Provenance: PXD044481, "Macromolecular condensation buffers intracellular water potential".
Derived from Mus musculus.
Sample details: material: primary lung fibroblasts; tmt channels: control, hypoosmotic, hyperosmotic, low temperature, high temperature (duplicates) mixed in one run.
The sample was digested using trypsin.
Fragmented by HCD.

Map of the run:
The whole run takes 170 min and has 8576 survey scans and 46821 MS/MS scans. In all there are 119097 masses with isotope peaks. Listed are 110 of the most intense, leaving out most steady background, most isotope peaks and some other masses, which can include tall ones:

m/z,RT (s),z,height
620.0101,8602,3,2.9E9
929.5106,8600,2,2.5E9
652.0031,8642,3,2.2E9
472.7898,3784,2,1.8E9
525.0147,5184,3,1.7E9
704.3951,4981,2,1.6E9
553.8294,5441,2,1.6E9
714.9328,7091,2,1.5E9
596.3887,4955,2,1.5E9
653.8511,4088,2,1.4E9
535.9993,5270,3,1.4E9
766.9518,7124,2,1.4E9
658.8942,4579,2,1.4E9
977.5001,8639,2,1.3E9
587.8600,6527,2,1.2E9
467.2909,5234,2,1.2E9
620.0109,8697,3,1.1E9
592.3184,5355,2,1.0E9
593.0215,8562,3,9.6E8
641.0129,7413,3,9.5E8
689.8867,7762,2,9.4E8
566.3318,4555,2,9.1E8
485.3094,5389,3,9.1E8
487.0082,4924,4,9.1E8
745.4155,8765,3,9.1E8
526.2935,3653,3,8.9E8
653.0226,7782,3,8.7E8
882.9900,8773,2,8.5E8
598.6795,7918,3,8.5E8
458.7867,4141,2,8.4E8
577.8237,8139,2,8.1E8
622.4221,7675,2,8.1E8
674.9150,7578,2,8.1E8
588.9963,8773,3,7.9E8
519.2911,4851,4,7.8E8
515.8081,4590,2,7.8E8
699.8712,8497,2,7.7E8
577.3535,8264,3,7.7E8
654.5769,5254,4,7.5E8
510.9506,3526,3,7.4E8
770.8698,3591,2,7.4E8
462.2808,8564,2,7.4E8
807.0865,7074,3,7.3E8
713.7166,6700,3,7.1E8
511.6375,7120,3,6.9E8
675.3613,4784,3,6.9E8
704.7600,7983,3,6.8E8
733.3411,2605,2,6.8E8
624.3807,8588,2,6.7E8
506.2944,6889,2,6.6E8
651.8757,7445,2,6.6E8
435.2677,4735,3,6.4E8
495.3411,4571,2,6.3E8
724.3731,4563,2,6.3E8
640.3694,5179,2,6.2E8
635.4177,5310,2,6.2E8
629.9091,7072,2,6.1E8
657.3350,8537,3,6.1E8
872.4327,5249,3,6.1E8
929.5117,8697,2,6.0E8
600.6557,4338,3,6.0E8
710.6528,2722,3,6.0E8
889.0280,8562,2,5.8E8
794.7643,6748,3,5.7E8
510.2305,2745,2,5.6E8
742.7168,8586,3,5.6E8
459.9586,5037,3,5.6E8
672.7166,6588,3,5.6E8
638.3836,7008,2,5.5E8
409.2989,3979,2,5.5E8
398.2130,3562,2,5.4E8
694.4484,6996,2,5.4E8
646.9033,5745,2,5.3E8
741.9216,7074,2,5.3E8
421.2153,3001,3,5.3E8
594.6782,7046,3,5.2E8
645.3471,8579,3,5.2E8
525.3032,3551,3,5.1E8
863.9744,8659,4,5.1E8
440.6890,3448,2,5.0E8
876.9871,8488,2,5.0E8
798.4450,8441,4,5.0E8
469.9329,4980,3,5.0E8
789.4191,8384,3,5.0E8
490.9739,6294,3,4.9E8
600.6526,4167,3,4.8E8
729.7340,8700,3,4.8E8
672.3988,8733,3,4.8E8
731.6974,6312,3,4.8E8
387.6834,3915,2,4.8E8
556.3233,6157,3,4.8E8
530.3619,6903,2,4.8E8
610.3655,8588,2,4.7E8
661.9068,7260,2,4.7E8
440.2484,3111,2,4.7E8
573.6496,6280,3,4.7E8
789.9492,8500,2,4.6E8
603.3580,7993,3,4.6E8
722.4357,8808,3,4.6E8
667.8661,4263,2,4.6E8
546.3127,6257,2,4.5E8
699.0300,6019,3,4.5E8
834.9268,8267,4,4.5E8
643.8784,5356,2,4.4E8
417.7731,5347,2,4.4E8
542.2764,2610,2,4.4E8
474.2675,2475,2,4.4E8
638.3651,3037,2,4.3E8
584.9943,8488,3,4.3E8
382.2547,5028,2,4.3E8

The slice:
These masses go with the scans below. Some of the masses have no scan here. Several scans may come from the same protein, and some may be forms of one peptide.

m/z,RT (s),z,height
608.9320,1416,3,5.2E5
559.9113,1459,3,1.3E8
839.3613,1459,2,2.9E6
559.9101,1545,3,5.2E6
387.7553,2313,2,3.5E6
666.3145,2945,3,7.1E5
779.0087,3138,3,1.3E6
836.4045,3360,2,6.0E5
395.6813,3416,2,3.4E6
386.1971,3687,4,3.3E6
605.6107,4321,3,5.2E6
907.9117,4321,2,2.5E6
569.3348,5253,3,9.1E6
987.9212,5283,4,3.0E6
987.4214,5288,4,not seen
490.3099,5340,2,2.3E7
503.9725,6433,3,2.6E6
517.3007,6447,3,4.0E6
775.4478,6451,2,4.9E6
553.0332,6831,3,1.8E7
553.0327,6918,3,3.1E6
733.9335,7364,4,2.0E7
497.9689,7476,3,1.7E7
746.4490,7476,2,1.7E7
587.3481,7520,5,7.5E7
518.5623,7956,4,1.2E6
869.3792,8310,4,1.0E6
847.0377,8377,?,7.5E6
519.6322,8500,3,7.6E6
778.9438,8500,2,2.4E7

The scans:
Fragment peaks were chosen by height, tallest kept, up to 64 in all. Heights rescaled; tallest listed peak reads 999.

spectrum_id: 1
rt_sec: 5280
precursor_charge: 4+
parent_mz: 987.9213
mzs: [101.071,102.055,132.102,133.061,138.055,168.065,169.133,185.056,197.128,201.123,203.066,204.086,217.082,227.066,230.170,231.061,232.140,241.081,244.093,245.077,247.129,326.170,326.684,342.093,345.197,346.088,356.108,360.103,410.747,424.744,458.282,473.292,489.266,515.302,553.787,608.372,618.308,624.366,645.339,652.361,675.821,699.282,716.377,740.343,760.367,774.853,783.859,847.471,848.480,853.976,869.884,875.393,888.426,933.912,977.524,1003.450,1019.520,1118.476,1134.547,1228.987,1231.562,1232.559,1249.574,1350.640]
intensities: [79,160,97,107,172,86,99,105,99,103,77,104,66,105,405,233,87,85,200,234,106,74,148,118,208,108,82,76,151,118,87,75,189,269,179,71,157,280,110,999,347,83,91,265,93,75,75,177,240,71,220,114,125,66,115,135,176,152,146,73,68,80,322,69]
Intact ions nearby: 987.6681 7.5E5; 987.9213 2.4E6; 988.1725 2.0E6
Assignments:
132.102  y(1)
247.129  y(2)
847.471  y(5)
1019.520  y(7)
1134.547  y(8)
1249.574  y(9)
345.197  b(1)
458.282  b(2)
515.302  b(3)
652.361  b(4)
326.684  b(4)²⁺
848.480  b(6)
424.744  b(6)²⁺
977.524  b(7)
489.266  b(7)²⁺
553.787  b(8)²⁺
618.308  b(9)²⁺
1350.640  b(10)
675.821  b(10)²⁺
740.343  b(11)²⁺
783.859  b(12)²⁺
869.884  b(14)²⁺
933.912  b(15)²⁺
1231.562  y(9)-H2O
774.853  b(12)-H2O²⁺
624.366  a(4)
169.133  internal-PV-CO
197.128  internal-PV
203.066  internal-DD-CO
217.082  internal-ES
227.066  internal-ED-H2O
231.061  internal-DD
244.093  internal-DQ
245.077  internal-ED
326.170  internal-PVE
342.093  internal-EDD-H2O
346.088  internal-DDD
360.103  internal-EDD
473.292  internal-DK(tmt)
645.339  internal-DGDK(tmt)
699.282  internal-PVEEED
716.377  internal-DK(tmt)DQ
101.071  imm(Q)
102.055  imm(E)
230.170  cleaved tag
1232.559  y(9)-H2O M+1
Proposed sequence: (tmt)-DLGHPVEEEDESGDQEDDDDEIDDGDK(tmt)DQDI picked at isotope +2
Confidence: near certain
Protein: General vesicular transport factor p115 (Uso1, Q9Z1Z0)

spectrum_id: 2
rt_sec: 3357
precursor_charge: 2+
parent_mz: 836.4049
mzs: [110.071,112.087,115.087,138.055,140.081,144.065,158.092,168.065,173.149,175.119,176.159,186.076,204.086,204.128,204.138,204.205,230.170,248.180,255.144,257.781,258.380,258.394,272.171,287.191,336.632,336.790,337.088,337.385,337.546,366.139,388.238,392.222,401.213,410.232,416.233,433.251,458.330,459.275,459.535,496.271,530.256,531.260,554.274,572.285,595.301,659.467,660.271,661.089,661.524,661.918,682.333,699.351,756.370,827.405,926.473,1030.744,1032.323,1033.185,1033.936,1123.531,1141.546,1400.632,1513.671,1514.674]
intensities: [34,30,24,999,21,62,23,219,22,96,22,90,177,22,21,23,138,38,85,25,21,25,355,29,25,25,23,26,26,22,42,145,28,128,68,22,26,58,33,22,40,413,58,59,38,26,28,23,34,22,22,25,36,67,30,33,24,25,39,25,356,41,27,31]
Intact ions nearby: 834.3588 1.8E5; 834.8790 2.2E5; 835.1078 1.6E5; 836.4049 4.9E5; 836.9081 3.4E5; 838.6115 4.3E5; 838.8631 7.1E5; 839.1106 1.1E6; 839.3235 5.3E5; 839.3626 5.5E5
Assignments:
175.119  y(1)
272.171  y(2)
401.213  y(3)
530.256  y(4)
1141.546  y(11)
287.191  b(1)
416.233  b(2)
531.260  b(3)
699.351  b(5)
756.370  b(6)
827.405  b(7)
926.473  b(8)
1400.632  b(12)
158.092  y(1)-NH3
255.144  y(2)-NH3
1123.531  y(11)-H2O
388.238  a(2)
112.087  imm(R-NH3)
230.170  cleaved tag
Proposed sequence: (tmt)-GEDPAGAVSEEEPR
Confidence: near certain
Protein: R3H and coiled-coil domain-containing protein 1 (R3hcc1, Q8BSI6)

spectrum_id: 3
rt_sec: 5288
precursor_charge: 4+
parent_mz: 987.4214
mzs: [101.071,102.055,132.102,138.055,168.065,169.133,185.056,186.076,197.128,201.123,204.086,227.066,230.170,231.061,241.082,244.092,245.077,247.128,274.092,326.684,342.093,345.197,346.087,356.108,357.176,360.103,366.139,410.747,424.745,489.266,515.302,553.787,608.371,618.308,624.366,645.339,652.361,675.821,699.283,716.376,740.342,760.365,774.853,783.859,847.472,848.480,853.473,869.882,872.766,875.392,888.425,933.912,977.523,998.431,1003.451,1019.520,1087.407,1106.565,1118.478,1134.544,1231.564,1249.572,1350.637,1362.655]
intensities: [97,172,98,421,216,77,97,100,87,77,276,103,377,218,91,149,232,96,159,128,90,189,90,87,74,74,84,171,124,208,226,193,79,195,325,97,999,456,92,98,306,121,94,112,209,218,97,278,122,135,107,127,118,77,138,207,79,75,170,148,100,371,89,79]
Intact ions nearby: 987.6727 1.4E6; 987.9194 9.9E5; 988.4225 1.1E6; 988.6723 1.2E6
Assignments:
132.102  y(1)
247.128  y(2)
847.472  y(5)
1019.520  y(7)
1134.544  y(8)
1249.572  y(9)
1362.655  y(10)
345.197  b(1)
515.302  b(3)
652.361  b(4)
326.684  b(4)²⁺
848.480  b(6)
424.745  b(6)²⁺
977.523  b(7)
489.266  b(7)²⁺
1106.565  b(8)
553.787  b(8)²⁺
618.308  b(9)²⁺
1350.637  b(10)
675.821  b(10)²⁺
740.342  b(11)²⁺
783.859  b(12)²⁺
869.882  b(14)²⁺
933.912  b(15)²⁺
998.431  b(16)²⁺
357.176  y(3)-H2O
1231.564  y(9)-H2O
774.853  b(12)-H2O²⁺
624.366  a(4)
169.133  internal-PV-CO
197.128  internal-PV
227.066  internal-ED-H2O
231.061  internal-DD
244.092  internal-DQ
245.077  internal-ED
342.093  internal-EDD-H2O
346.087  internal-DDD
360.103  internal-EDD
645.339  internal-DGDK(tmt)
699.283  internal-PVEEED
716.376  internal-DK(tmt)DQ
101.071  imm(Q)
102.055  imm(E)
230.170  cleaved tag
Proposed sequence: (tmt)-DLGHPVEEEDESGDQEDDDDEIDDGDK(tmt)DQDI
Confidence: near certain
Protein: General vesicular transport factor p115 (Uso1, Q9Z1Z0)

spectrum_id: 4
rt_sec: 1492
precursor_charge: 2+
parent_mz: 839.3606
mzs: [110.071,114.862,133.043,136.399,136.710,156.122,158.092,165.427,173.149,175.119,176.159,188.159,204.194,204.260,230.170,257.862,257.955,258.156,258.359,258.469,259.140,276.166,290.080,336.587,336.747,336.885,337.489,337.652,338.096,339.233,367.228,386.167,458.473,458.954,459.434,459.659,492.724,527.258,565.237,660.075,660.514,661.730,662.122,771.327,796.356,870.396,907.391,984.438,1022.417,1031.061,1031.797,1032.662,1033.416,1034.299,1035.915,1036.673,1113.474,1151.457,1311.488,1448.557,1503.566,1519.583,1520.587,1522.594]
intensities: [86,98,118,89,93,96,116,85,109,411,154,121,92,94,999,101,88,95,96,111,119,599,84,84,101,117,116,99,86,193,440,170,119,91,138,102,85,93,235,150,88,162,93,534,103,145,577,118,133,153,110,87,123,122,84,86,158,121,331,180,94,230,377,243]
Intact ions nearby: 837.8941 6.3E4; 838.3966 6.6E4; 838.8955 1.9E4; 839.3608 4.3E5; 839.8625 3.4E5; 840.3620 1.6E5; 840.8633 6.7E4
Assignments:
175.119  y(1)
276.166  y(2)
565.237  y(4)
907.391  y(7)
1022.417  y(8)
1151.457  y(9)
1311.488  y(10)
367.228  b(1)
527.258  b(2)
771.327  b(4)
870.396  b(5)
984.438  b(6)
492.724  b(6)²⁺
1113.474  b(7)
158.092  y(1)-NH3
258.156  y(2)-H2O
259.140  y(2)-NH3
339.233  a(1)
290.080  internal-C(cam)E
110.071  imm(H)
133.043  imm(C(cam))
230.170  cleaved tag
Proposed sequence: (tmt)-HC(cam)EDVNEC(cam)ETR
Confidence: near certain
Protein: Fibulin-2 (Fbln2, P37889)

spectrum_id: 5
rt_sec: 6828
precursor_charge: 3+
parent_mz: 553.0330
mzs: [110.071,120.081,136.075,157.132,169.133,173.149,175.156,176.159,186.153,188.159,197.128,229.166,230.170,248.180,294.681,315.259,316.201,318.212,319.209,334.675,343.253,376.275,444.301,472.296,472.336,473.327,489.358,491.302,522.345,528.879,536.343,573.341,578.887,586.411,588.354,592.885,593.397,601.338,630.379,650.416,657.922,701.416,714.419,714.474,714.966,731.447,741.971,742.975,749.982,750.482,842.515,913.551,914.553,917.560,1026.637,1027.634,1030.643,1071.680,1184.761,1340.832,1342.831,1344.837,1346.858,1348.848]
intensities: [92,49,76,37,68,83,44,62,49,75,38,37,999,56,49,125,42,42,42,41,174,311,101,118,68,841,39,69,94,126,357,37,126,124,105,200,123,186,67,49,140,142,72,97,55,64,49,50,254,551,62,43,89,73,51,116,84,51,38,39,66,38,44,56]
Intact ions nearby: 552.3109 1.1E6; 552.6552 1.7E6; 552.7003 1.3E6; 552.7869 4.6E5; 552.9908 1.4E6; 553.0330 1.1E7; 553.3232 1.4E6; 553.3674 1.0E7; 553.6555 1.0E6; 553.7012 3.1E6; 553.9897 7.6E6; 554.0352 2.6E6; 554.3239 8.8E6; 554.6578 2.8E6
Assignments:
376.275  y(1)
473.327  y(2)
586.411  y(3)
472.336  y(4)²⁺
528.879  y(5)²⁺
593.397  y(6)²⁺
657.922  y(7)²⁺
343.253  b(1)
472.296  b(2)
601.338  b(3)
714.419  b(4)
1071.680  b(5)
536.343  b(5)²⁺
1184.761  b(6)
592.885  b(6)²⁺
315.259  a(1)
444.301  a(2)
573.341  a(3)
230.170  cleaved tag
Proposed sequence: (tmt)-LEELK(tmt)IPK(tmt)
Confidence: near certain
Protein: Ubiquitin domain-containing protein 2 (Ubtd2, Q6PGH0)

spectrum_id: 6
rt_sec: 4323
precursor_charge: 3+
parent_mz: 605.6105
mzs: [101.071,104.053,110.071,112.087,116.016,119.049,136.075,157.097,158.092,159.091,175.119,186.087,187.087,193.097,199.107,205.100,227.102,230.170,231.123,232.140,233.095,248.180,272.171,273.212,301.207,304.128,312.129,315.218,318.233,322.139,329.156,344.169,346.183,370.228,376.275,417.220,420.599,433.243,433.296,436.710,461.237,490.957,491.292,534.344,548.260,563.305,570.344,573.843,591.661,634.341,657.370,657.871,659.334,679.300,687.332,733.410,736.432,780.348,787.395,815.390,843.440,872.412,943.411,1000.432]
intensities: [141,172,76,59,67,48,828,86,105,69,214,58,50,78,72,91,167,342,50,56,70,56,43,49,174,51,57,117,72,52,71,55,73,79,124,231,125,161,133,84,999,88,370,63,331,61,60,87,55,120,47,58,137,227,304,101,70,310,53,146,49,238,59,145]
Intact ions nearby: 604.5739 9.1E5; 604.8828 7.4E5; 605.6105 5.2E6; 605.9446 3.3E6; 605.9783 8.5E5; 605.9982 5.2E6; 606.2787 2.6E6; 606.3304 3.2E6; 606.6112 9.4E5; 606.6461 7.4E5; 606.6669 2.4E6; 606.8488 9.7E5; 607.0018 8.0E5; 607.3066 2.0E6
Assignments:
175.119  y(1)
232.140  y(2)
346.183  y(3)
417.220  y(4)
548.260  y(5)
679.300  y(6)
780.348  y(7)
943.411  y(8)
1000.432  y(9)
301.207  b(1)
461.237  b(2)
687.332  b(4)
815.390  b(5)
872.412  b(6)
158.092  y(1)-NH3
329.156  y(3)-NH3
273.212  a(1)
433.243  a(2)
659.334  a(4)
787.395  a(5)
186.087  internal-QG
199.107  internal-PE-CO
205.100  internal-TM-CO
227.102  internal-PE
233.095  internal-TM
304.128  internal-GYT-H2O
322.139  internal-GYT
101.071  imm(Q)
104.053  imm(M)
112.087  imm(R-NH3)
136.075  imm(Y)
230.170  cleaved tag
Proposed sequence: (tmt)-AC(cam)PEQGYTMMANGR
Confidence: near certain
Protein: Fibulin-2 (Fbln2, P37889)

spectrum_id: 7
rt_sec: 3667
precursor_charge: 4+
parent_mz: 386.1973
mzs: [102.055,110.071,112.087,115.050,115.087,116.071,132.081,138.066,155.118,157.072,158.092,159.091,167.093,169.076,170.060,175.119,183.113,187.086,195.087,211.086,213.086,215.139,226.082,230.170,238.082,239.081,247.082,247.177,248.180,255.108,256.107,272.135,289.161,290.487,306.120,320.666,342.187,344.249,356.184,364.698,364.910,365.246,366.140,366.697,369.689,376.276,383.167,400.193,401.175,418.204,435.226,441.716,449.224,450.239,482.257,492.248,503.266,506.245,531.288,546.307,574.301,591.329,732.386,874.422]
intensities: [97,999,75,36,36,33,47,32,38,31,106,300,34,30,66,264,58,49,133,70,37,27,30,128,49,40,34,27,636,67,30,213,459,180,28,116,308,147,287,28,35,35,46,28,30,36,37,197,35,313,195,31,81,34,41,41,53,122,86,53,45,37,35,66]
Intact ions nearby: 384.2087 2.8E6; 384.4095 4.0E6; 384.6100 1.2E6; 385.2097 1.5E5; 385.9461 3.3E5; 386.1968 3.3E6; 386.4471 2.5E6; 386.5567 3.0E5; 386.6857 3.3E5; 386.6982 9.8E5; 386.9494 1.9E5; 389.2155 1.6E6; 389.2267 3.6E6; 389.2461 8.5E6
Assignments:
175.119  y(1)
289.161  y(2)
418.204  y(3)
531.288  y(4)
320.666  b(4)²⁺
356.184  b(5)²⁺
449.224  b(6)²⁺
506.245  b(7)²⁺
158.092  y(1)-NH3
272.135  y(2)-NH3
400.193  y(3)-H2O
401.175  y(3)-NH3
102.055  imm(E)
110.071  imm(H)
112.087  imm(R-NH3)
159.091  imm(W)
230.170  cleaved tag
Proposed sequence: (tmt)-HGESAWNLENR
Confidence: near certain
Protein: Phosphoglycerate mutase 1 (Pgam1, Q9DBJ1)

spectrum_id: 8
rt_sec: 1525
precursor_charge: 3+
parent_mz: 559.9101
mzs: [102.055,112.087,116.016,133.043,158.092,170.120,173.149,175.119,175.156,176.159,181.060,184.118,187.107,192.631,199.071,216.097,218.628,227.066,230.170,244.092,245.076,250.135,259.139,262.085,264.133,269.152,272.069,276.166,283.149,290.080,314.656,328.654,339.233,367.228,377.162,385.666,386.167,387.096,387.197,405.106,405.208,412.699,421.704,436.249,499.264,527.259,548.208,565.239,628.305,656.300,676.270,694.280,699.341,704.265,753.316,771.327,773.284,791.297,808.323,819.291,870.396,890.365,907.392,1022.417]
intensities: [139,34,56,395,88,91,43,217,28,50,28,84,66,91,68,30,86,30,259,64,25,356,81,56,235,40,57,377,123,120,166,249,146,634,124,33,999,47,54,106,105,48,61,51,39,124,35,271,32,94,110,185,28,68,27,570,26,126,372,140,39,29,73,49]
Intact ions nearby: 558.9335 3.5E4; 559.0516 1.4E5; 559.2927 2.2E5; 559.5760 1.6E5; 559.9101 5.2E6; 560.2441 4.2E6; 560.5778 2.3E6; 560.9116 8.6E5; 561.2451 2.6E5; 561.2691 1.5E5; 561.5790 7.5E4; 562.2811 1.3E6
Same neutral mass as scan 4, at another charge. Recurring here: scan 4's b(2), b(4), b(5), y(1), y(2), y(4), y(7) and y(8).
Assignments:
175.119  y(1)
276.166  y(2)
405.208  y(3)
565.239  y(4)
694.280  y(5)
808.323  y(6)
907.392  y(7)
1022.417  y(8)
367.228  b(1)
184.118  b(1)²⁺
527.259  b(2)
264.133  b(2)²⁺
656.300  b(3)
328.654  b(3)²⁺
771.327  b(4)
386.167  b(4)²⁺
870.396  b(5)
158.092  y(1)-NH3
259.139  y(2)-NH3
387.197  y(3)-H2O
548.208  y(4)-NH3
676.270  y(5)-H2O
791.297  y(6)-NH3
890.365  y(7)-NH3
753.316  b(4)-H2O
377.162  b(4)-H2O²⁺
339.233  a(1)
499.264  a(2)
628.305  a(3)
216.097  internal-NE-CO
227.066  internal-ED-H2O
244.092  internal-NE
245.076  internal-ED
262.085  internal-C(cam)E-CO
272.069  internal-C(cam)E-H2O
290.080  internal-C(cam)E
387.096  internal-C(cam)ED-H2O
405.106  internal-C(cam)ED
102.055  imm(E)
112.087  imm(R-NH3)
133.043  imm(C(cam))
230.170  cleaved tag
Proposed sequence: (tmt)-HC(cam)EDVNEC(cam)ETR
Confidence: near certain
Protein: Fibulin-2 (Fbln2, P37889)

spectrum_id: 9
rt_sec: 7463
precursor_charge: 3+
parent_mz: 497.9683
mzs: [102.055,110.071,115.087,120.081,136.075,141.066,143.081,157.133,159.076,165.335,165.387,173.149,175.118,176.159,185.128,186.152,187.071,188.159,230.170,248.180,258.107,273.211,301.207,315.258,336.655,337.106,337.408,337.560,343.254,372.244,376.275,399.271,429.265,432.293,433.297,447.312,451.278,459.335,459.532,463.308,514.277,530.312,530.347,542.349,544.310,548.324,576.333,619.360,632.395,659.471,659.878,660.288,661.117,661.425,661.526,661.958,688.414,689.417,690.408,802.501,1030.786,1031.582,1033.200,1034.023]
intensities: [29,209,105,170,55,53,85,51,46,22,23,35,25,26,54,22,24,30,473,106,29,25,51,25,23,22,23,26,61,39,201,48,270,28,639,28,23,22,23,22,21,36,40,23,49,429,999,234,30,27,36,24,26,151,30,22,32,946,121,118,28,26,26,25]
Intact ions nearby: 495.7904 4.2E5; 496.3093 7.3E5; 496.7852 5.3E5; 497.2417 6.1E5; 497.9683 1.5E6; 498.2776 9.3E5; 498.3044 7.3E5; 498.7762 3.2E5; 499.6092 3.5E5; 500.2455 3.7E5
Assignments:
376.275  y(1)
433.297  y(2)
548.324  y(3)
619.360  y(4)
301.207  b(1)
372.244  b(2)
429.265  b(3)
576.333  b(4)
689.417  b(5)
802.501  b(6)
530.312  y(3)-H2O
273.211  a(1)
661.425  a(5)
115.087  internal-AA-CO
143.081  internal-AA
157.133  internal-LA-CO
159.076  internal-AD-CO
185.128  internal-LA
187.071  internal-AD
258.107  internal-AAD
120.081  imm(F)
230.170  cleaved tag
Proposed sequence: (tmt)-AAGFLLAADGK(tmt)
Confidence: near certain
Protein: Fibulin-2 (Fbln2, P37889)

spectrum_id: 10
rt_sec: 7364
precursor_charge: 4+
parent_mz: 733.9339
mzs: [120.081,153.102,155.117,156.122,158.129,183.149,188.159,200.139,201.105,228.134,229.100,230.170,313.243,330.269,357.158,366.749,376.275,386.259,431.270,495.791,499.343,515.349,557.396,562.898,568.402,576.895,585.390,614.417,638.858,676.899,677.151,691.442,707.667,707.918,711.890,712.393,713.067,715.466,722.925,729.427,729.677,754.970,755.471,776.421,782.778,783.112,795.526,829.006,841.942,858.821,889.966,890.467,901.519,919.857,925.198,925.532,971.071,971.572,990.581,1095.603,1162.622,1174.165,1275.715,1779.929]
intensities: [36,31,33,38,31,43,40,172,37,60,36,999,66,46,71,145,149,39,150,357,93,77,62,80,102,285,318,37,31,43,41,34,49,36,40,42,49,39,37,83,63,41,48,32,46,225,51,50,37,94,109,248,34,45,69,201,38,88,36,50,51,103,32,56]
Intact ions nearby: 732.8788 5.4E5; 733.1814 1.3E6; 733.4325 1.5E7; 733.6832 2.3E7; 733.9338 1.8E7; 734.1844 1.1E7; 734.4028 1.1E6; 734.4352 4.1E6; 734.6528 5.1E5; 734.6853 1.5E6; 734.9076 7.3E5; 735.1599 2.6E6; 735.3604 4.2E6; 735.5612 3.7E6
Assignments:
376.275  y(1)
366.749  y(4)²⁺
431.270  y(5)²⁺
990.581  y(6)
495.791  y(6)²⁺
1162.622  y(8)
1275.715  y(9)
711.890  y(10)²⁺
889.966  y(13)²⁺
782.778  y(16)³⁺
515.349  y(2)-NH3
614.417  y(3)-NH3
715.466  y(4)-NH3
729.677  prec-NH3⁴⁺
357.158  internal-PMQ
568.402  internal-PIK(tmt)
120.081  imm(F)
230.170  cleaved tag
712.393  y(10)²⁺ M+1
Proposed sequence: (tmt)-K(tmt)PIK(tmt)PMQFLGDEETVRK(tmt)
Confidence: very likely
Protein: Phosphoglycerate mutase 1 (Pgam1, Q9DBJ1)

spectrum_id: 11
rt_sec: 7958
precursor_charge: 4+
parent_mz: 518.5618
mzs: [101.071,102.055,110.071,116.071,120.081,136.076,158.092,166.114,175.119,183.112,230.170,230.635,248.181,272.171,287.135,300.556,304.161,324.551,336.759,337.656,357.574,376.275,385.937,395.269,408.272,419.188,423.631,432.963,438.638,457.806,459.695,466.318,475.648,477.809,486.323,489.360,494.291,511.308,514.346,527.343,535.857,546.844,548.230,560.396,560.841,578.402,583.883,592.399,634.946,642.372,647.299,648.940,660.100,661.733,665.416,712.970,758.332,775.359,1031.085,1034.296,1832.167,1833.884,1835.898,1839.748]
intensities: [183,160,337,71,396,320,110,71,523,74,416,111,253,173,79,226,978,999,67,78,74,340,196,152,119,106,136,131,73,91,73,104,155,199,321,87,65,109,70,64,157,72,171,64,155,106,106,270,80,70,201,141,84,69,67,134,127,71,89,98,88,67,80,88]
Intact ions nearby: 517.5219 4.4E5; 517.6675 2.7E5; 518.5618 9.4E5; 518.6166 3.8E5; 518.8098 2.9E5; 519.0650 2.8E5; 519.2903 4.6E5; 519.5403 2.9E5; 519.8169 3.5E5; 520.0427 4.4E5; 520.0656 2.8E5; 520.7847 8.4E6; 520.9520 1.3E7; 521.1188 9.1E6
Assignments:
175.119  y(1)
304.161  y(2)
548.230  y(4)
647.299  y(5)
775.359  y(6)
592.399  b(6)²⁺
395.269  b(6)³⁺
648.940  b(7)²⁺
432.963  b(7)³⁺
712.970  b(8)²⁺
475.648  b(8)³⁺
158.092  y(1)-NH3
287.135  y(2)-NH3
758.332  y(6)-NH3
583.883  b(6)-NH3²⁺
101.071  imm(Q)
102.055  imm(E)
230.170  cleaved tag
Proposed sequence: (tmt)-RLK(tmt)EVVLQVDEER
Confidence: very likely
Protein: Myosin-14 (Myh14, Q6URW6)

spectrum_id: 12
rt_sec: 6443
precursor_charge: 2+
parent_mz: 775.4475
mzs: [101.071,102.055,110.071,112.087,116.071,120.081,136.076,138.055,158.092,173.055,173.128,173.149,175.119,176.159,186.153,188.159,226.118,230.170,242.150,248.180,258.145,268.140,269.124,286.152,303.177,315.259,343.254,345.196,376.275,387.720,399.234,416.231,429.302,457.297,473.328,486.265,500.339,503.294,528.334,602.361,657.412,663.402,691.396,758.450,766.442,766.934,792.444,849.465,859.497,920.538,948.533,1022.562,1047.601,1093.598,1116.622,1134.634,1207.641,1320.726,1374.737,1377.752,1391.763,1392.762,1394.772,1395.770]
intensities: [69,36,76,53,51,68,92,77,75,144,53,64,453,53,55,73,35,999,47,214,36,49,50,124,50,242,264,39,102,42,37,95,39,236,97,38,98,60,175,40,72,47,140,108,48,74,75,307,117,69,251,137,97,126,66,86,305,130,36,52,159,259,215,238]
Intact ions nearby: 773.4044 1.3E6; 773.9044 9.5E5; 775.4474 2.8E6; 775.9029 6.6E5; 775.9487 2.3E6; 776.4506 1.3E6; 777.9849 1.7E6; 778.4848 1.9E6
Assignments:
175.119  y(1)
303.177  y(2)
503.294  y(4)
602.361  y(5)
758.450  y(7)
859.497  y(8)
1022.562  y(9)
1093.598  y(10)
1207.641  y(11)
343.254  b(1)
457.297  b(2)
528.334  b(3)
691.396  b(4)
792.444  b(5)
849.465  b(6)
948.533  b(7)
1047.601  b(8)
1134.634  b(9)
158.092  y(1)-NH3
286.152  y(2)-NH3
399.234  y(3)-NH3
486.265  y(4)-NH3
1116.622  b(9)-H2O
315.259  a(1)
429.302  a(2)
500.339  a(3)
663.402  a(4)
920.538  a(7)
766.442  prec-H2O²⁺
766.934  prec-NH3²⁺
242.150  internal-LQ
258.145  internal-TGV
101.071  imm(Q)
112.087  imm(R-NH3)
136.076  imm(Y)
230.170  cleaved tag
Proposed sequence: (tmt)-LNAYTGVVSLQR
Confidence: near certain
Protein: Fibulin-2 (Fbln2, P37889)

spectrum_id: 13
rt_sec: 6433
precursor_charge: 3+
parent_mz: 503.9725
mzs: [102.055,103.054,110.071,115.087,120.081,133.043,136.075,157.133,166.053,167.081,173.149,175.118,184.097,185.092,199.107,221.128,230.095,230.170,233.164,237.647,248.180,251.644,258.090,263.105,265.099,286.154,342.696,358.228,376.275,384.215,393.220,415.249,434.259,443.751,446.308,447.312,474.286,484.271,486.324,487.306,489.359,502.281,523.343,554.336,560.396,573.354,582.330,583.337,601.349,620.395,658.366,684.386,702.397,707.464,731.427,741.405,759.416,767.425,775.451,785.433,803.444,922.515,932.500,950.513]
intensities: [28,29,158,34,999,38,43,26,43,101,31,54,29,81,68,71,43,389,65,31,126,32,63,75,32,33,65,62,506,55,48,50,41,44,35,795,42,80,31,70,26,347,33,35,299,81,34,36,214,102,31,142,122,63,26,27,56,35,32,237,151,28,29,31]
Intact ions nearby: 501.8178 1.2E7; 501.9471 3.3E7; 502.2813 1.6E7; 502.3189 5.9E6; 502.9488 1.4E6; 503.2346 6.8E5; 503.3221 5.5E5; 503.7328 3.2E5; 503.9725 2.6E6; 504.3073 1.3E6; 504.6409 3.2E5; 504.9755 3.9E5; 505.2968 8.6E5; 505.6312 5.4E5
Assignments:
376.275  y(1)
447.312  y(2)
560.396  y(3)
707.464  y(4)
358.228  b(1)
415.249  b(2)
502.281  b(3)
601.349  b(4)
702.397  b(5)
803.444  b(6)
950.513  b(7)
484.271  b(3)-H2O
583.337  b(4)-H2O
684.386  b(5)-H2O
785.433  b(6)-H2O
932.500  b(7)-H2O
474.286  a(3)
573.354  a(4)
775.451  a(6)
922.515  a(7)
120.081  imm(F)
230.170  cleaved tag
Proposed sequence: (tmt)-QGSVTTFLAK(tmt)
Confidence: near certain
Protein: Fibulin-2 (Fbln2, P37889)

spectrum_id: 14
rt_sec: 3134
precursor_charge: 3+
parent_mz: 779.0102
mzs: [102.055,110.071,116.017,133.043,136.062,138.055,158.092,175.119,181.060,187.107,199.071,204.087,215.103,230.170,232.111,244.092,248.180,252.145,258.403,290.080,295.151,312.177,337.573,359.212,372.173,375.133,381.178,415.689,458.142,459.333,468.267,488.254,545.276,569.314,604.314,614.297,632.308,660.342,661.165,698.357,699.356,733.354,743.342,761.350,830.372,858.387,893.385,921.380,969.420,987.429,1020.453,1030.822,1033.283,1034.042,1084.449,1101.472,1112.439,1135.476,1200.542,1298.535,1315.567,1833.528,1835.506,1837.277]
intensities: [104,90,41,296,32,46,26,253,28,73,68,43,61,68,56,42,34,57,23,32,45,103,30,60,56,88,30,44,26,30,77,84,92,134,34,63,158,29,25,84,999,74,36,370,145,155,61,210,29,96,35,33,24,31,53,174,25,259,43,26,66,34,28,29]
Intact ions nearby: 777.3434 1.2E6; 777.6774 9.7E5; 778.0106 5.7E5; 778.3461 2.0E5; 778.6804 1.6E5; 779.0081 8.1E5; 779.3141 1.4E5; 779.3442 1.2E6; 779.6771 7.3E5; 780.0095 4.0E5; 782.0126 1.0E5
Assignments:
175.119  y(1)
312.177  y(2)
468.267  y(4)
569.314  y(5)
698.357  y(6)
858.387  y(7)
987.429  y(8)
1101.472  y(9)
1200.542  y(10)
1315.567  y(11)
359.212  b(1)
488.254  b(2)
545.276  b(3)
632.308  b(4)
761.350  b(5)
921.380  b(6)
1020.453  b(7)
1135.476  b(8)
158.092  y(1)-NH3
295.151  y(2)-NH3
969.420  y(8)-H2O
1084.449  y(9)-NH3
1298.535  y(11)-NH3
614.297  b(4)-H2O
743.342  b(5)-H2O
604.314  a(4)
733.354  a(5)
893.385  a(6)
187.107  internal-VD-CO
215.103  internal-VD
244.092  internal-NE
290.080  internal-EC(cam)
375.133  internal-C(cam)VD
102.055  imm(E)
110.071  imm(H)
133.043  imm(C(cam))
230.170  cleaved tag
Proposed sequence: (tmt)-EEGSEC(cam)VDVNEC(cam)ETGVHR
Confidence: near certain
Protein: Fibulin-2 (Fbln2, P37889)

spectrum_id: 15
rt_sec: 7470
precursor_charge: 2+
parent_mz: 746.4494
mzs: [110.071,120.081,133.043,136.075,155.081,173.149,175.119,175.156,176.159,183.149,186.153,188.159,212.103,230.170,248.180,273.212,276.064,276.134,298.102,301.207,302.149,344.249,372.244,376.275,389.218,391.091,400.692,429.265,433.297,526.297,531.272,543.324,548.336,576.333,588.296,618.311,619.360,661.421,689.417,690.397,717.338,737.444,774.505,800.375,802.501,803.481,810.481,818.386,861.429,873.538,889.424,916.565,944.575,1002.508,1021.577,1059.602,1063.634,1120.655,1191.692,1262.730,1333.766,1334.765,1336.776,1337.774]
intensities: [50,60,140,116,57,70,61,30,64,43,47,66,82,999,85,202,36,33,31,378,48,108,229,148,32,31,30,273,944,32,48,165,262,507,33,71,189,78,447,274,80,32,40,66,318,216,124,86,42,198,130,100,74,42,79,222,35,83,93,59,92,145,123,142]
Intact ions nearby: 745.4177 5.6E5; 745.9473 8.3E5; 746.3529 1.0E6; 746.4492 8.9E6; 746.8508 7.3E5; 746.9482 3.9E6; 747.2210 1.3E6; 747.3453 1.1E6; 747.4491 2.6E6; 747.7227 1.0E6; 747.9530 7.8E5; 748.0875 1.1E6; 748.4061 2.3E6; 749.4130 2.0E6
Same neutral mass as scan 9, in a different charge state and at about the same time. Shared peaks include that scan's b(2), b(3), b(4), b(5), b(6), y(1), y(2) and y(4).
Assignments:
376.275  y(1)
433.297  y(2)
619.360  y(4)
690.397  y(5)
803.481  y(6)
916.565  y(7)
1063.634  y(8)
1120.655  y(9)
1191.692  y(10)
301.207  b(1)
372.244  b(2)
429.265  b(3)
576.333  b(4)
689.417  b(5)
802.501  b(6)
873.538  b(7)
944.575  b(8)
1059.602  b(9)
273.212  a(1)
344.249  a(2)
548.336  a(4)
661.421  a(5)
774.505  a(6)
737.444  prec-H2O²⁺
276.134  internal-AGF
389.218  internal-AGFL
120.081  imm(F)
230.170  cleaved tag
Proposed sequence: (tmt)-AAGFLLAADGK(tmt)
Confidence: near certain
Protein: Fibulin-2 (Fbln2, P37889)

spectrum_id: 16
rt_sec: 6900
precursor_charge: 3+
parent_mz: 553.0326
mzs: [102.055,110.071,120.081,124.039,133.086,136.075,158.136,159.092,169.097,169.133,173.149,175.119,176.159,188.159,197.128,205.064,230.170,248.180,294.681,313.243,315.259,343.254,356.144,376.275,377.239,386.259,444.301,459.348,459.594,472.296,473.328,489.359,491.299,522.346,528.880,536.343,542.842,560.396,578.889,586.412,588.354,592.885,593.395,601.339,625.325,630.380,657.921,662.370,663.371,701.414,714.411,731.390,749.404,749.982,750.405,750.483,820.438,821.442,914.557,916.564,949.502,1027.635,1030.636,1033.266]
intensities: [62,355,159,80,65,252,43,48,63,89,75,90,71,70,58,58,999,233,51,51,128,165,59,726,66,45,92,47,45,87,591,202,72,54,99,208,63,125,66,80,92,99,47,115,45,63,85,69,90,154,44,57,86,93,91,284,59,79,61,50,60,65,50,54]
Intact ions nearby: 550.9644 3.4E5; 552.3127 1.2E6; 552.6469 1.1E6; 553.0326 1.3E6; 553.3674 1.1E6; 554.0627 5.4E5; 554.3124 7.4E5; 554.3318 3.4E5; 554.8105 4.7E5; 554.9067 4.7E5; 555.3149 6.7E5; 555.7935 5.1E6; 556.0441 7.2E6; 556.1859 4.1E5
Same precursor as scan 5. Shared peaks include that scan's b(5)²⁺, b(6)²⁺, y(1), y(2), y(3), y(5)²⁺, y(6)²⁺ and y(7)²⁺.
Assignments:
376.275  y(1)
473.328  y(2)
586.412  y(3)
528.880  y(5)²⁺
593.395  y(6)²⁺
657.921  y(7)²⁺
343.254  b(1)
472.296  b(2)
601.339  b(3)
536.343  b(5)²⁺
592.885  b(6)²⁺
315.259  a(1)
444.301  a(2)
102.055  imm(E)
230.170  cleaved tag
Proposed sequence: (tmt)-LEELK(tmt)IPK(tmt)
Confidence: near certain
Protein: Ubiquitin domain-containing protein 2 (Ubtd2, Q6PGH0)
Probably mixed in: (tmt)-FLGDSAAGM(ox)AIK(tmt)/3 at m/z 552.31, with y(2) 489.359, y(3) 560.396, b(4) 662.370, b(5) 749.404, b(6) 820.438

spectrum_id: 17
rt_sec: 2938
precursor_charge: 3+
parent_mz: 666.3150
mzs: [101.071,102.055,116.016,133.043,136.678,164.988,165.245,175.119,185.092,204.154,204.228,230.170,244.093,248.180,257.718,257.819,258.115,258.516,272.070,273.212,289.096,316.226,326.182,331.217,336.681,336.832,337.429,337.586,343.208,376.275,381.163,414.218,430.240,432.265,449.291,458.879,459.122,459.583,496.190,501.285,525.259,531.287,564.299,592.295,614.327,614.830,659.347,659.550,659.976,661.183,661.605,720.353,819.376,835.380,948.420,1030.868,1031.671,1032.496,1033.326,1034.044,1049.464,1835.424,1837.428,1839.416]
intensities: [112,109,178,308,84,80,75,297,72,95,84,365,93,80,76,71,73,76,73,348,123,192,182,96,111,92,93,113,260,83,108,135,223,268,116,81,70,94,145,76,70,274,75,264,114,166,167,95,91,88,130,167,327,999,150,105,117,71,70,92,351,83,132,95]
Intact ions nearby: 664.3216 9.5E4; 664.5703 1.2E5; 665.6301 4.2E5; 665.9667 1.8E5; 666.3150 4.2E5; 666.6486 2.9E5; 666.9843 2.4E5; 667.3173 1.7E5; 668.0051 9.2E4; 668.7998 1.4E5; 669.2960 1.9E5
Assignments:
175.119  y(1)
343.208  y(3)
430.240  y(4)
531.287  y(5)
659.347  y(6)
819.376  y(7)
948.420  y(8)
1049.464  y(9)
331.217  b(1)
432.265  b(2)
592.295  b(3)
720.353  b(4)
835.380  b(5)
326.182  y(3)-NH3
564.299  a(3)
185.092  internal-SP
244.093  internal-QD
289.096  internal-C(cam)Q
101.071  imm(Q)
102.055  imm(E)
133.043  imm(C(cam))
230.170  cleaved tag
Proposed sequence: (tmt)-TTC(cam)QDITEC(cam)QTSPAR
Confidence: near certain
Protein: Fibulin-2 (Fbln2, P37889)

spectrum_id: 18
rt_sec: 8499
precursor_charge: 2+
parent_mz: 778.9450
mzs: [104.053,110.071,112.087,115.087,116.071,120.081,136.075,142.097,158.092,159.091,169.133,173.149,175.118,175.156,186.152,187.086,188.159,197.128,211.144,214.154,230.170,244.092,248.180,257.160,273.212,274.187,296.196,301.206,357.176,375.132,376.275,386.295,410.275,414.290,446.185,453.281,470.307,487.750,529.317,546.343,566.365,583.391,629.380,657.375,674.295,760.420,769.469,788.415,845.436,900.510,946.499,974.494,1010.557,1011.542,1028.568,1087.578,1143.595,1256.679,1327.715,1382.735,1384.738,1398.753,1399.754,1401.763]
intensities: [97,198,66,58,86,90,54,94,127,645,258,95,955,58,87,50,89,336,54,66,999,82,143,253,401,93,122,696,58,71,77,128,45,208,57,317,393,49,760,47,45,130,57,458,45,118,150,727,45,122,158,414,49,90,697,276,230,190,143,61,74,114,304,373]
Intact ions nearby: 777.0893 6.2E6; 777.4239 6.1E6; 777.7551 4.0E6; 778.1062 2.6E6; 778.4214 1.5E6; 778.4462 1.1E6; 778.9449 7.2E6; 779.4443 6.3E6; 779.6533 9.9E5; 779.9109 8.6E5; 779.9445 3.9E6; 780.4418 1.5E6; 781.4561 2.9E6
Assignments:
175.118  y(1)
274.187  y(2)
470.307  y(4)
583.391  y(5)
769.469  y(6)
900.510  y(7)
1028.568  y(8)
1143.595  y(9)
1256.679  y(10)
301.206  b(1)
414.290  b(2)
529.317  b(3)
657.375  b(4)
788.415  b(5)
974.494  b(6)
1087.578  b(7)
158.092  y(1)-NH3
257.160  y(2)-NH3
453.281  y(4)-NH3
566.365  y(5)-NH3
1011.542  y(8)-NH3
273.212  a(1)
386.295  a(2)
629.380  a(4)
760.420  a(5)
946.499  a(6)
169.133  internal-PV-CO
197.128  internal-PV
211.144  internal-LP
244.092  internal-DQ
296.196  internal-PVV
357.176  internal-IDQ
375.132  internal-DQM
446.185  internal-QMW
104.053  imm(M)
112.087  imm(R-NH3)
159.091  imm(W)
230.170  cleaved tag
Proposed sequence: (tmt)-AIDQMWLPVVR
Confidence: near certain
Protein: Phosphoglycerate mutase 1 (Pgam1, Q9DBJ1)

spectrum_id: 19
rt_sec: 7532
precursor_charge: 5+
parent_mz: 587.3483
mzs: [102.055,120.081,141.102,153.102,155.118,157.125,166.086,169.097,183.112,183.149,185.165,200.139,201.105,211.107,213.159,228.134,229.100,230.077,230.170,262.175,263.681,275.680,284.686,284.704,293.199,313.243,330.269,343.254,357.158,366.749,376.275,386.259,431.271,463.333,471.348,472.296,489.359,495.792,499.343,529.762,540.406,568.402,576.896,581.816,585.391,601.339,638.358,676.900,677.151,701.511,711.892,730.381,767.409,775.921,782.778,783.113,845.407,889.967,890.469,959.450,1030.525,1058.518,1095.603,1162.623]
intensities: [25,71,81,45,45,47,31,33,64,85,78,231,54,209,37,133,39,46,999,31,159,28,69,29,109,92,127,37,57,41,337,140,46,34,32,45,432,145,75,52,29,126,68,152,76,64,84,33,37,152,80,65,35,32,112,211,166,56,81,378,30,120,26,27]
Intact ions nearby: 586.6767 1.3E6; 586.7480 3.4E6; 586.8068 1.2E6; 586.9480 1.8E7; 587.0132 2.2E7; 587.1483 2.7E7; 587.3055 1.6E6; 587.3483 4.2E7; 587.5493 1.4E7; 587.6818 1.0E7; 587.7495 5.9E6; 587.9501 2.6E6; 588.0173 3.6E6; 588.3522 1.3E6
The same neutral mass as scan 10, in a different charge state, but 3 min later. Recurring here: that scan's y(1), y(4)²⁺, y(5)²⁺, y(6)²⁺, y(8), y(10)²⁺, y(13)²⁺ and y(16)³⁺.
Assignments:
376.275  y(1)
366.749  y(4)²⁺
431.271  y(5)²⁺
495.792  y(6)²⁺
1162.623  y(8)
581.816  y(8)²⁺
638.358  y(9)²⁺
711.892  y(10)²⁺
775.921  y(11)²⁺
889.967  y(13)²⁺
782.778  y(16)³⁺
767.409  y(11)-NH3²⁺
102.055  imm(E)
120.081  imm(F)
230.170  cleaved tag
783.113  y(16)³⁺ M+1
890.469  y(13)²⁺ M+1
Proposed sequence: (tmt)-K(tmt)PIK(tmt)PMQFLGDEETVRK(tmt)
Confidence: very likely
Protein: Phosphoglycerate mutase 1 (Pgam1, Q9DBJ1)

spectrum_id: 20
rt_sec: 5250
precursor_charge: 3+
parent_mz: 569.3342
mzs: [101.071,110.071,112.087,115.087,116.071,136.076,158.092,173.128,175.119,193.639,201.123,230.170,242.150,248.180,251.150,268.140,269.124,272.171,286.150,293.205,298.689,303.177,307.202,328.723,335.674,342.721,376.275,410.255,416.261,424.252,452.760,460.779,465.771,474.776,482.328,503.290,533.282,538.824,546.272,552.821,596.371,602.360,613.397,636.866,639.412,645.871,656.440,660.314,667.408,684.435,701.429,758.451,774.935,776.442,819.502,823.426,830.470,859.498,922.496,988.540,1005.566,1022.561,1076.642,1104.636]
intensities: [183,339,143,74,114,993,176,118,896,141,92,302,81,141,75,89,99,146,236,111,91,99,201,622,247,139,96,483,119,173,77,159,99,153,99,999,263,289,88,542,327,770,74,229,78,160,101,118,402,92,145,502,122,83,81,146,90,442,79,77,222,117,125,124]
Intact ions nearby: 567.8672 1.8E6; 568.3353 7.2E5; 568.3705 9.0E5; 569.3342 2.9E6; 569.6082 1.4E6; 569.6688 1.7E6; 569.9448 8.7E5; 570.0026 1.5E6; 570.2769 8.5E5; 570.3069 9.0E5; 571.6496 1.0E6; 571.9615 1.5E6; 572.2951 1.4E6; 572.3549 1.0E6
Compared with scan 12, the neutral mass is about 156.10 Da heavier. Shared peaks include scan 12's y(1), y(2), y(4), y(5), y(7), y(8) and y(9). Moved by the same mass: scan 12's b(2) to 613.397 (b(3) here), b(3) to 684.435 (b(4) here), b(6) to 1005.566 (b(7) here), b(7) to 1104.636 (b(8) here).
Assignments:
175.119  y(1)
303.177  y(2)
416.261  y(3)
503.290  y(4)
602.360  y(5)
701.429  y(6)
758.451  y(7)
859.498  y(8)
1022.561  y(9)
193.639  b(1)²⁺
613.397  b(3)
307.202  b(3)²⁺
684.435  b(4)
342.721  b(4)²⁺
424.252  b(5)²⁺
474.776  b(6)²⁺
1005.566  b(7)
1104.636  b(8)
552.821  b(8)²⁺
645.871  b(10)²⁺
158.092  y(1)-NH3
286.150  y(2)-NH3
482.328  b(2)-NH3
596.371  b(3)-NH3
298.689  b(3)-NH3²⁺
667.408  b(4)-NH3
830.470  b(5)-NH3
465.771  b(6)-H2O²⁺
988.540  b(7)-NH3
636.866  b(10)-H2O²⁺
656.440  a(4)
1076.642  a(8)
173.128  internal-SL-CO
201.123  internal-SL
242.150  internal-LQ
101.071  imm(Q)
112.087  imm(R-NH3)
136.076  imm(Y)
230.170  cleaved tag
Proposed sequence: (tmt)-RLNAYTGVVSLQR
Confidence: near certain
Protein: Fibulin-2 (Fbln2, P37889)

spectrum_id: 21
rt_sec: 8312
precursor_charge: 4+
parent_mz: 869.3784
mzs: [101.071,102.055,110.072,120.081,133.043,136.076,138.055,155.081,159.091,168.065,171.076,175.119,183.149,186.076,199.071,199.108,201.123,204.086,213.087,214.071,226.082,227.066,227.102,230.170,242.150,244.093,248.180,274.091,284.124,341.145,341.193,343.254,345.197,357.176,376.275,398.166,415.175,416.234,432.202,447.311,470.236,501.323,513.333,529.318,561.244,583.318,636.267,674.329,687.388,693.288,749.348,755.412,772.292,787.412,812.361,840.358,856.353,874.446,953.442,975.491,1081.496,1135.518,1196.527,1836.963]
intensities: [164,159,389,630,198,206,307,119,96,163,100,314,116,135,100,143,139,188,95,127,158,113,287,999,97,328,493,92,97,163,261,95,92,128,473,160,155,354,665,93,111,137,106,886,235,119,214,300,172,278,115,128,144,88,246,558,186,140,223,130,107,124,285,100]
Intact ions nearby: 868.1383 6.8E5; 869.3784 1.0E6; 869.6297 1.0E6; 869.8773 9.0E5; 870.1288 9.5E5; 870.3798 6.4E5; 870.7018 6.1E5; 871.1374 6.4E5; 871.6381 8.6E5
Assignments:
175.119  y(1)
432.202  y(3)
561.244  y(4)
674.329  y(5)
787.412  y(6)
874.446  y(7)
975.491  y(8)
1135.518  y(9)
636.267  b(3)
693.288  b(4)
840.358  b(5)
953.442  b(6)
1081.496  b(7)
1196.527  b(8)
415.175  y(3)-NH3
812.361  a(5)
357.176  internal-LQD
101.071  imm(Q)
102.055  imm(E)
120.081  imm(F)
133.043  imm(C(cam))
230.170  cleaved tag
Proposed sequence: (tmt)-C(cam)MDGFLQDP(ox)EGNC(cam)VDINEC(cam)TSLLEPC(cam)R
Confidence: near certain
Protein: Fibulin-2 (Fbln2, P37889)

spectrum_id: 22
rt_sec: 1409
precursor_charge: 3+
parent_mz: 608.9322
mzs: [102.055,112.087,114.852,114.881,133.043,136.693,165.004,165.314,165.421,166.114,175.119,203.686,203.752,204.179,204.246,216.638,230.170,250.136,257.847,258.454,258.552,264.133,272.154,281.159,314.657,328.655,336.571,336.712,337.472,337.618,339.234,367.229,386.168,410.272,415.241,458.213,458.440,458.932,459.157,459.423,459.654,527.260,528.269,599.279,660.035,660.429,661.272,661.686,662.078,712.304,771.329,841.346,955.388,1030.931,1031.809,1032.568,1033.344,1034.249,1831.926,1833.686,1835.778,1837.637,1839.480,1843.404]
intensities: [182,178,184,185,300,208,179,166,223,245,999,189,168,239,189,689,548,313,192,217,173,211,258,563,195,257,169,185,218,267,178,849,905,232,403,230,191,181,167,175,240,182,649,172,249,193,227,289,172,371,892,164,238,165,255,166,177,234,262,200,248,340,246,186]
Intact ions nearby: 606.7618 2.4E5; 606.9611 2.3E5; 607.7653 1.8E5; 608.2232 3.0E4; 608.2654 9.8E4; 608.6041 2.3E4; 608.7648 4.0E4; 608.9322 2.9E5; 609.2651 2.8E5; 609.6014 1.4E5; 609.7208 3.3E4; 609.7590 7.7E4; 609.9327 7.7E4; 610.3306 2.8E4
Compared with scan 8, the neutral mass is about 147.07 Da heavier. Recurring here: that scan's b(1), b(2), b(2)²⁺, b(3)²⁺, b(4), b(4)²⁺ and y(1). Moved by the same mass: that scan's y(4) to 712.304 (y(5) here), y(5) to 841.346 (y(6) here), y(6) to 955.388 (y(7) here).
Assignments:
175.119  y(1)
166.114  y(2)²⁺
216.638  y(3)²⁺
281.159  y(4)²⁺
712.304  y(5)
841.346  y(6)
955.388  y(7)
367.229  b(1)
527.260  b(2)
264.133  b(2)²⁺
328.655  b(3)²⁺
771.329  b(4)
386.168  b(4)²⁺
415.241  y(3)-NH3
272.154  y(4)-H2O²⁺
339.234  a(1)
102.055  imm(E)
112.087  imm(R-NH3)
133.043  imm(C(cam))
230.170  cleaved tag
Proposed sequence: (tmt)-HC(cam)EDVNEC(triox)ETRR
Confidence: very likely
Protein: Fibulin-2 (Fbln2, P37889)

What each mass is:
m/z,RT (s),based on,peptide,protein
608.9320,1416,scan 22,(tmt)-HC(cam)EDVNEC(triox)ETRR,Fbln2
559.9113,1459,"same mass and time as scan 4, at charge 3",(tmt)-HC(cam)EDVNEC(cam)ETR,Fbln2
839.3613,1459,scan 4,(tmt)-HC(cam)EDVNEC(cam)ETR,Fbln2
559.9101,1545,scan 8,(tmt)-HC(cam)EDVNEC(cam)ETR,Fbln2
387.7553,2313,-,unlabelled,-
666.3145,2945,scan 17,(tmt)-TTC(cam)QDITEC(cam)QTSPAR,Fbln2
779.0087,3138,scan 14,(tmt)-EEGSEC(cam)VDVNEC(cam)ETGVHR,Fbln2
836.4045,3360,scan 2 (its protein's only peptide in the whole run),(tmt)-GEDPAGAVSEEEPR,R3hcc1 (rests on one peptide)
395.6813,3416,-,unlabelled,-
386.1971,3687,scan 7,(tmt)-HGESAWNLENR,Pgam1
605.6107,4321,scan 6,(tmt)-AC(cam)PEQGYTMMANGR,Fbln2
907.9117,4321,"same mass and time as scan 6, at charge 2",(tmt)-AC(cam)PEQGYTMMANGR,Fbln2
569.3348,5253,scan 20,(tmt)-RLNAYTGVVSLQR,Fbln2
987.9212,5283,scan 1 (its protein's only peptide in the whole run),(tmt)-DLGHPVEEEDESGDQEDDDDEIDDGDK(tmt)DQDI picked at isotope +2,Uso1 (rests on one peptide)
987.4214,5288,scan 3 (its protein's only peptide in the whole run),(tmt)-DLGHPVEEEDESGDQEDDDDEIDDGDK(tmt)DQDI,Uso1 (rests on one peptide)
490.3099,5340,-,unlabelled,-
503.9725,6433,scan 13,(tmt)-QGSVTTFLAK(tmt),Fbln2
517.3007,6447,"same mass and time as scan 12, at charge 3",(tmt)-LNAYTGVVSLQR,Fbln2
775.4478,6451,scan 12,(tmt)-LNAYTGVVSLQR,Fbln2
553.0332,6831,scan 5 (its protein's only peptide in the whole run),(tmt)-LEELK(tmt)IPK(tmt),Ubtd2 (rests on one peptide)
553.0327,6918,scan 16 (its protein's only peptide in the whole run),(tmt)-LEELK(tmt)IPK(tmt),Ubtd2 (rests on one peptide)
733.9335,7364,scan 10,(tmt)-K(tmt)PIK(tmt)PMQFLGDEETVRK(tmt),Pgam1
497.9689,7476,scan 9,(tmt)-AAGFLLAADGK(tmt),Fbln2
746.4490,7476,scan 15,(tmt)-AAGFLLAADGK(tmt),Fbln2
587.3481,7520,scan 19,(tmt)-K(tmt)PIK(tmt)PMQFLGDEETVRK(tmt),Pgam1
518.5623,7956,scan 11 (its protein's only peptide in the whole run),(tmt)-RLK(tmt)EVVLQVDEER,Myh14 (rests on one peptide)
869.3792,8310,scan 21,(tmt)-C(cam)MDGFLQDP(ox)EGNC(cam)VDINEC(cam)TSLLEPC(cam)R,Fbln2
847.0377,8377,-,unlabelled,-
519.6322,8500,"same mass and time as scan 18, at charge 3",(tmt)-AIDQMWLPVVR,Pgam1
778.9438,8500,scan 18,(tmt)-AIDQMWLPVVR,Pgam1

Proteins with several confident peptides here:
- Scans 4, 6, 8, 9, 12, 13, 14, 15, 17, 20, 21 and 22: 10 peptides of Fibulin-2 (Fbln2, P37889). These scans cover residues 833-859, 888-905, 966-988, 1045-1058, 1108-1122, 1171-1183 and 1202-1211 of its 1221 residues.
- Scans 7, 10, 18 and 19: 3 peptides of Phosphoglycerate mutase 1 (Pgam1, Q9DBJ1). These scans cover residues 11-21, 73-83 and 225-241 of its 254 residues.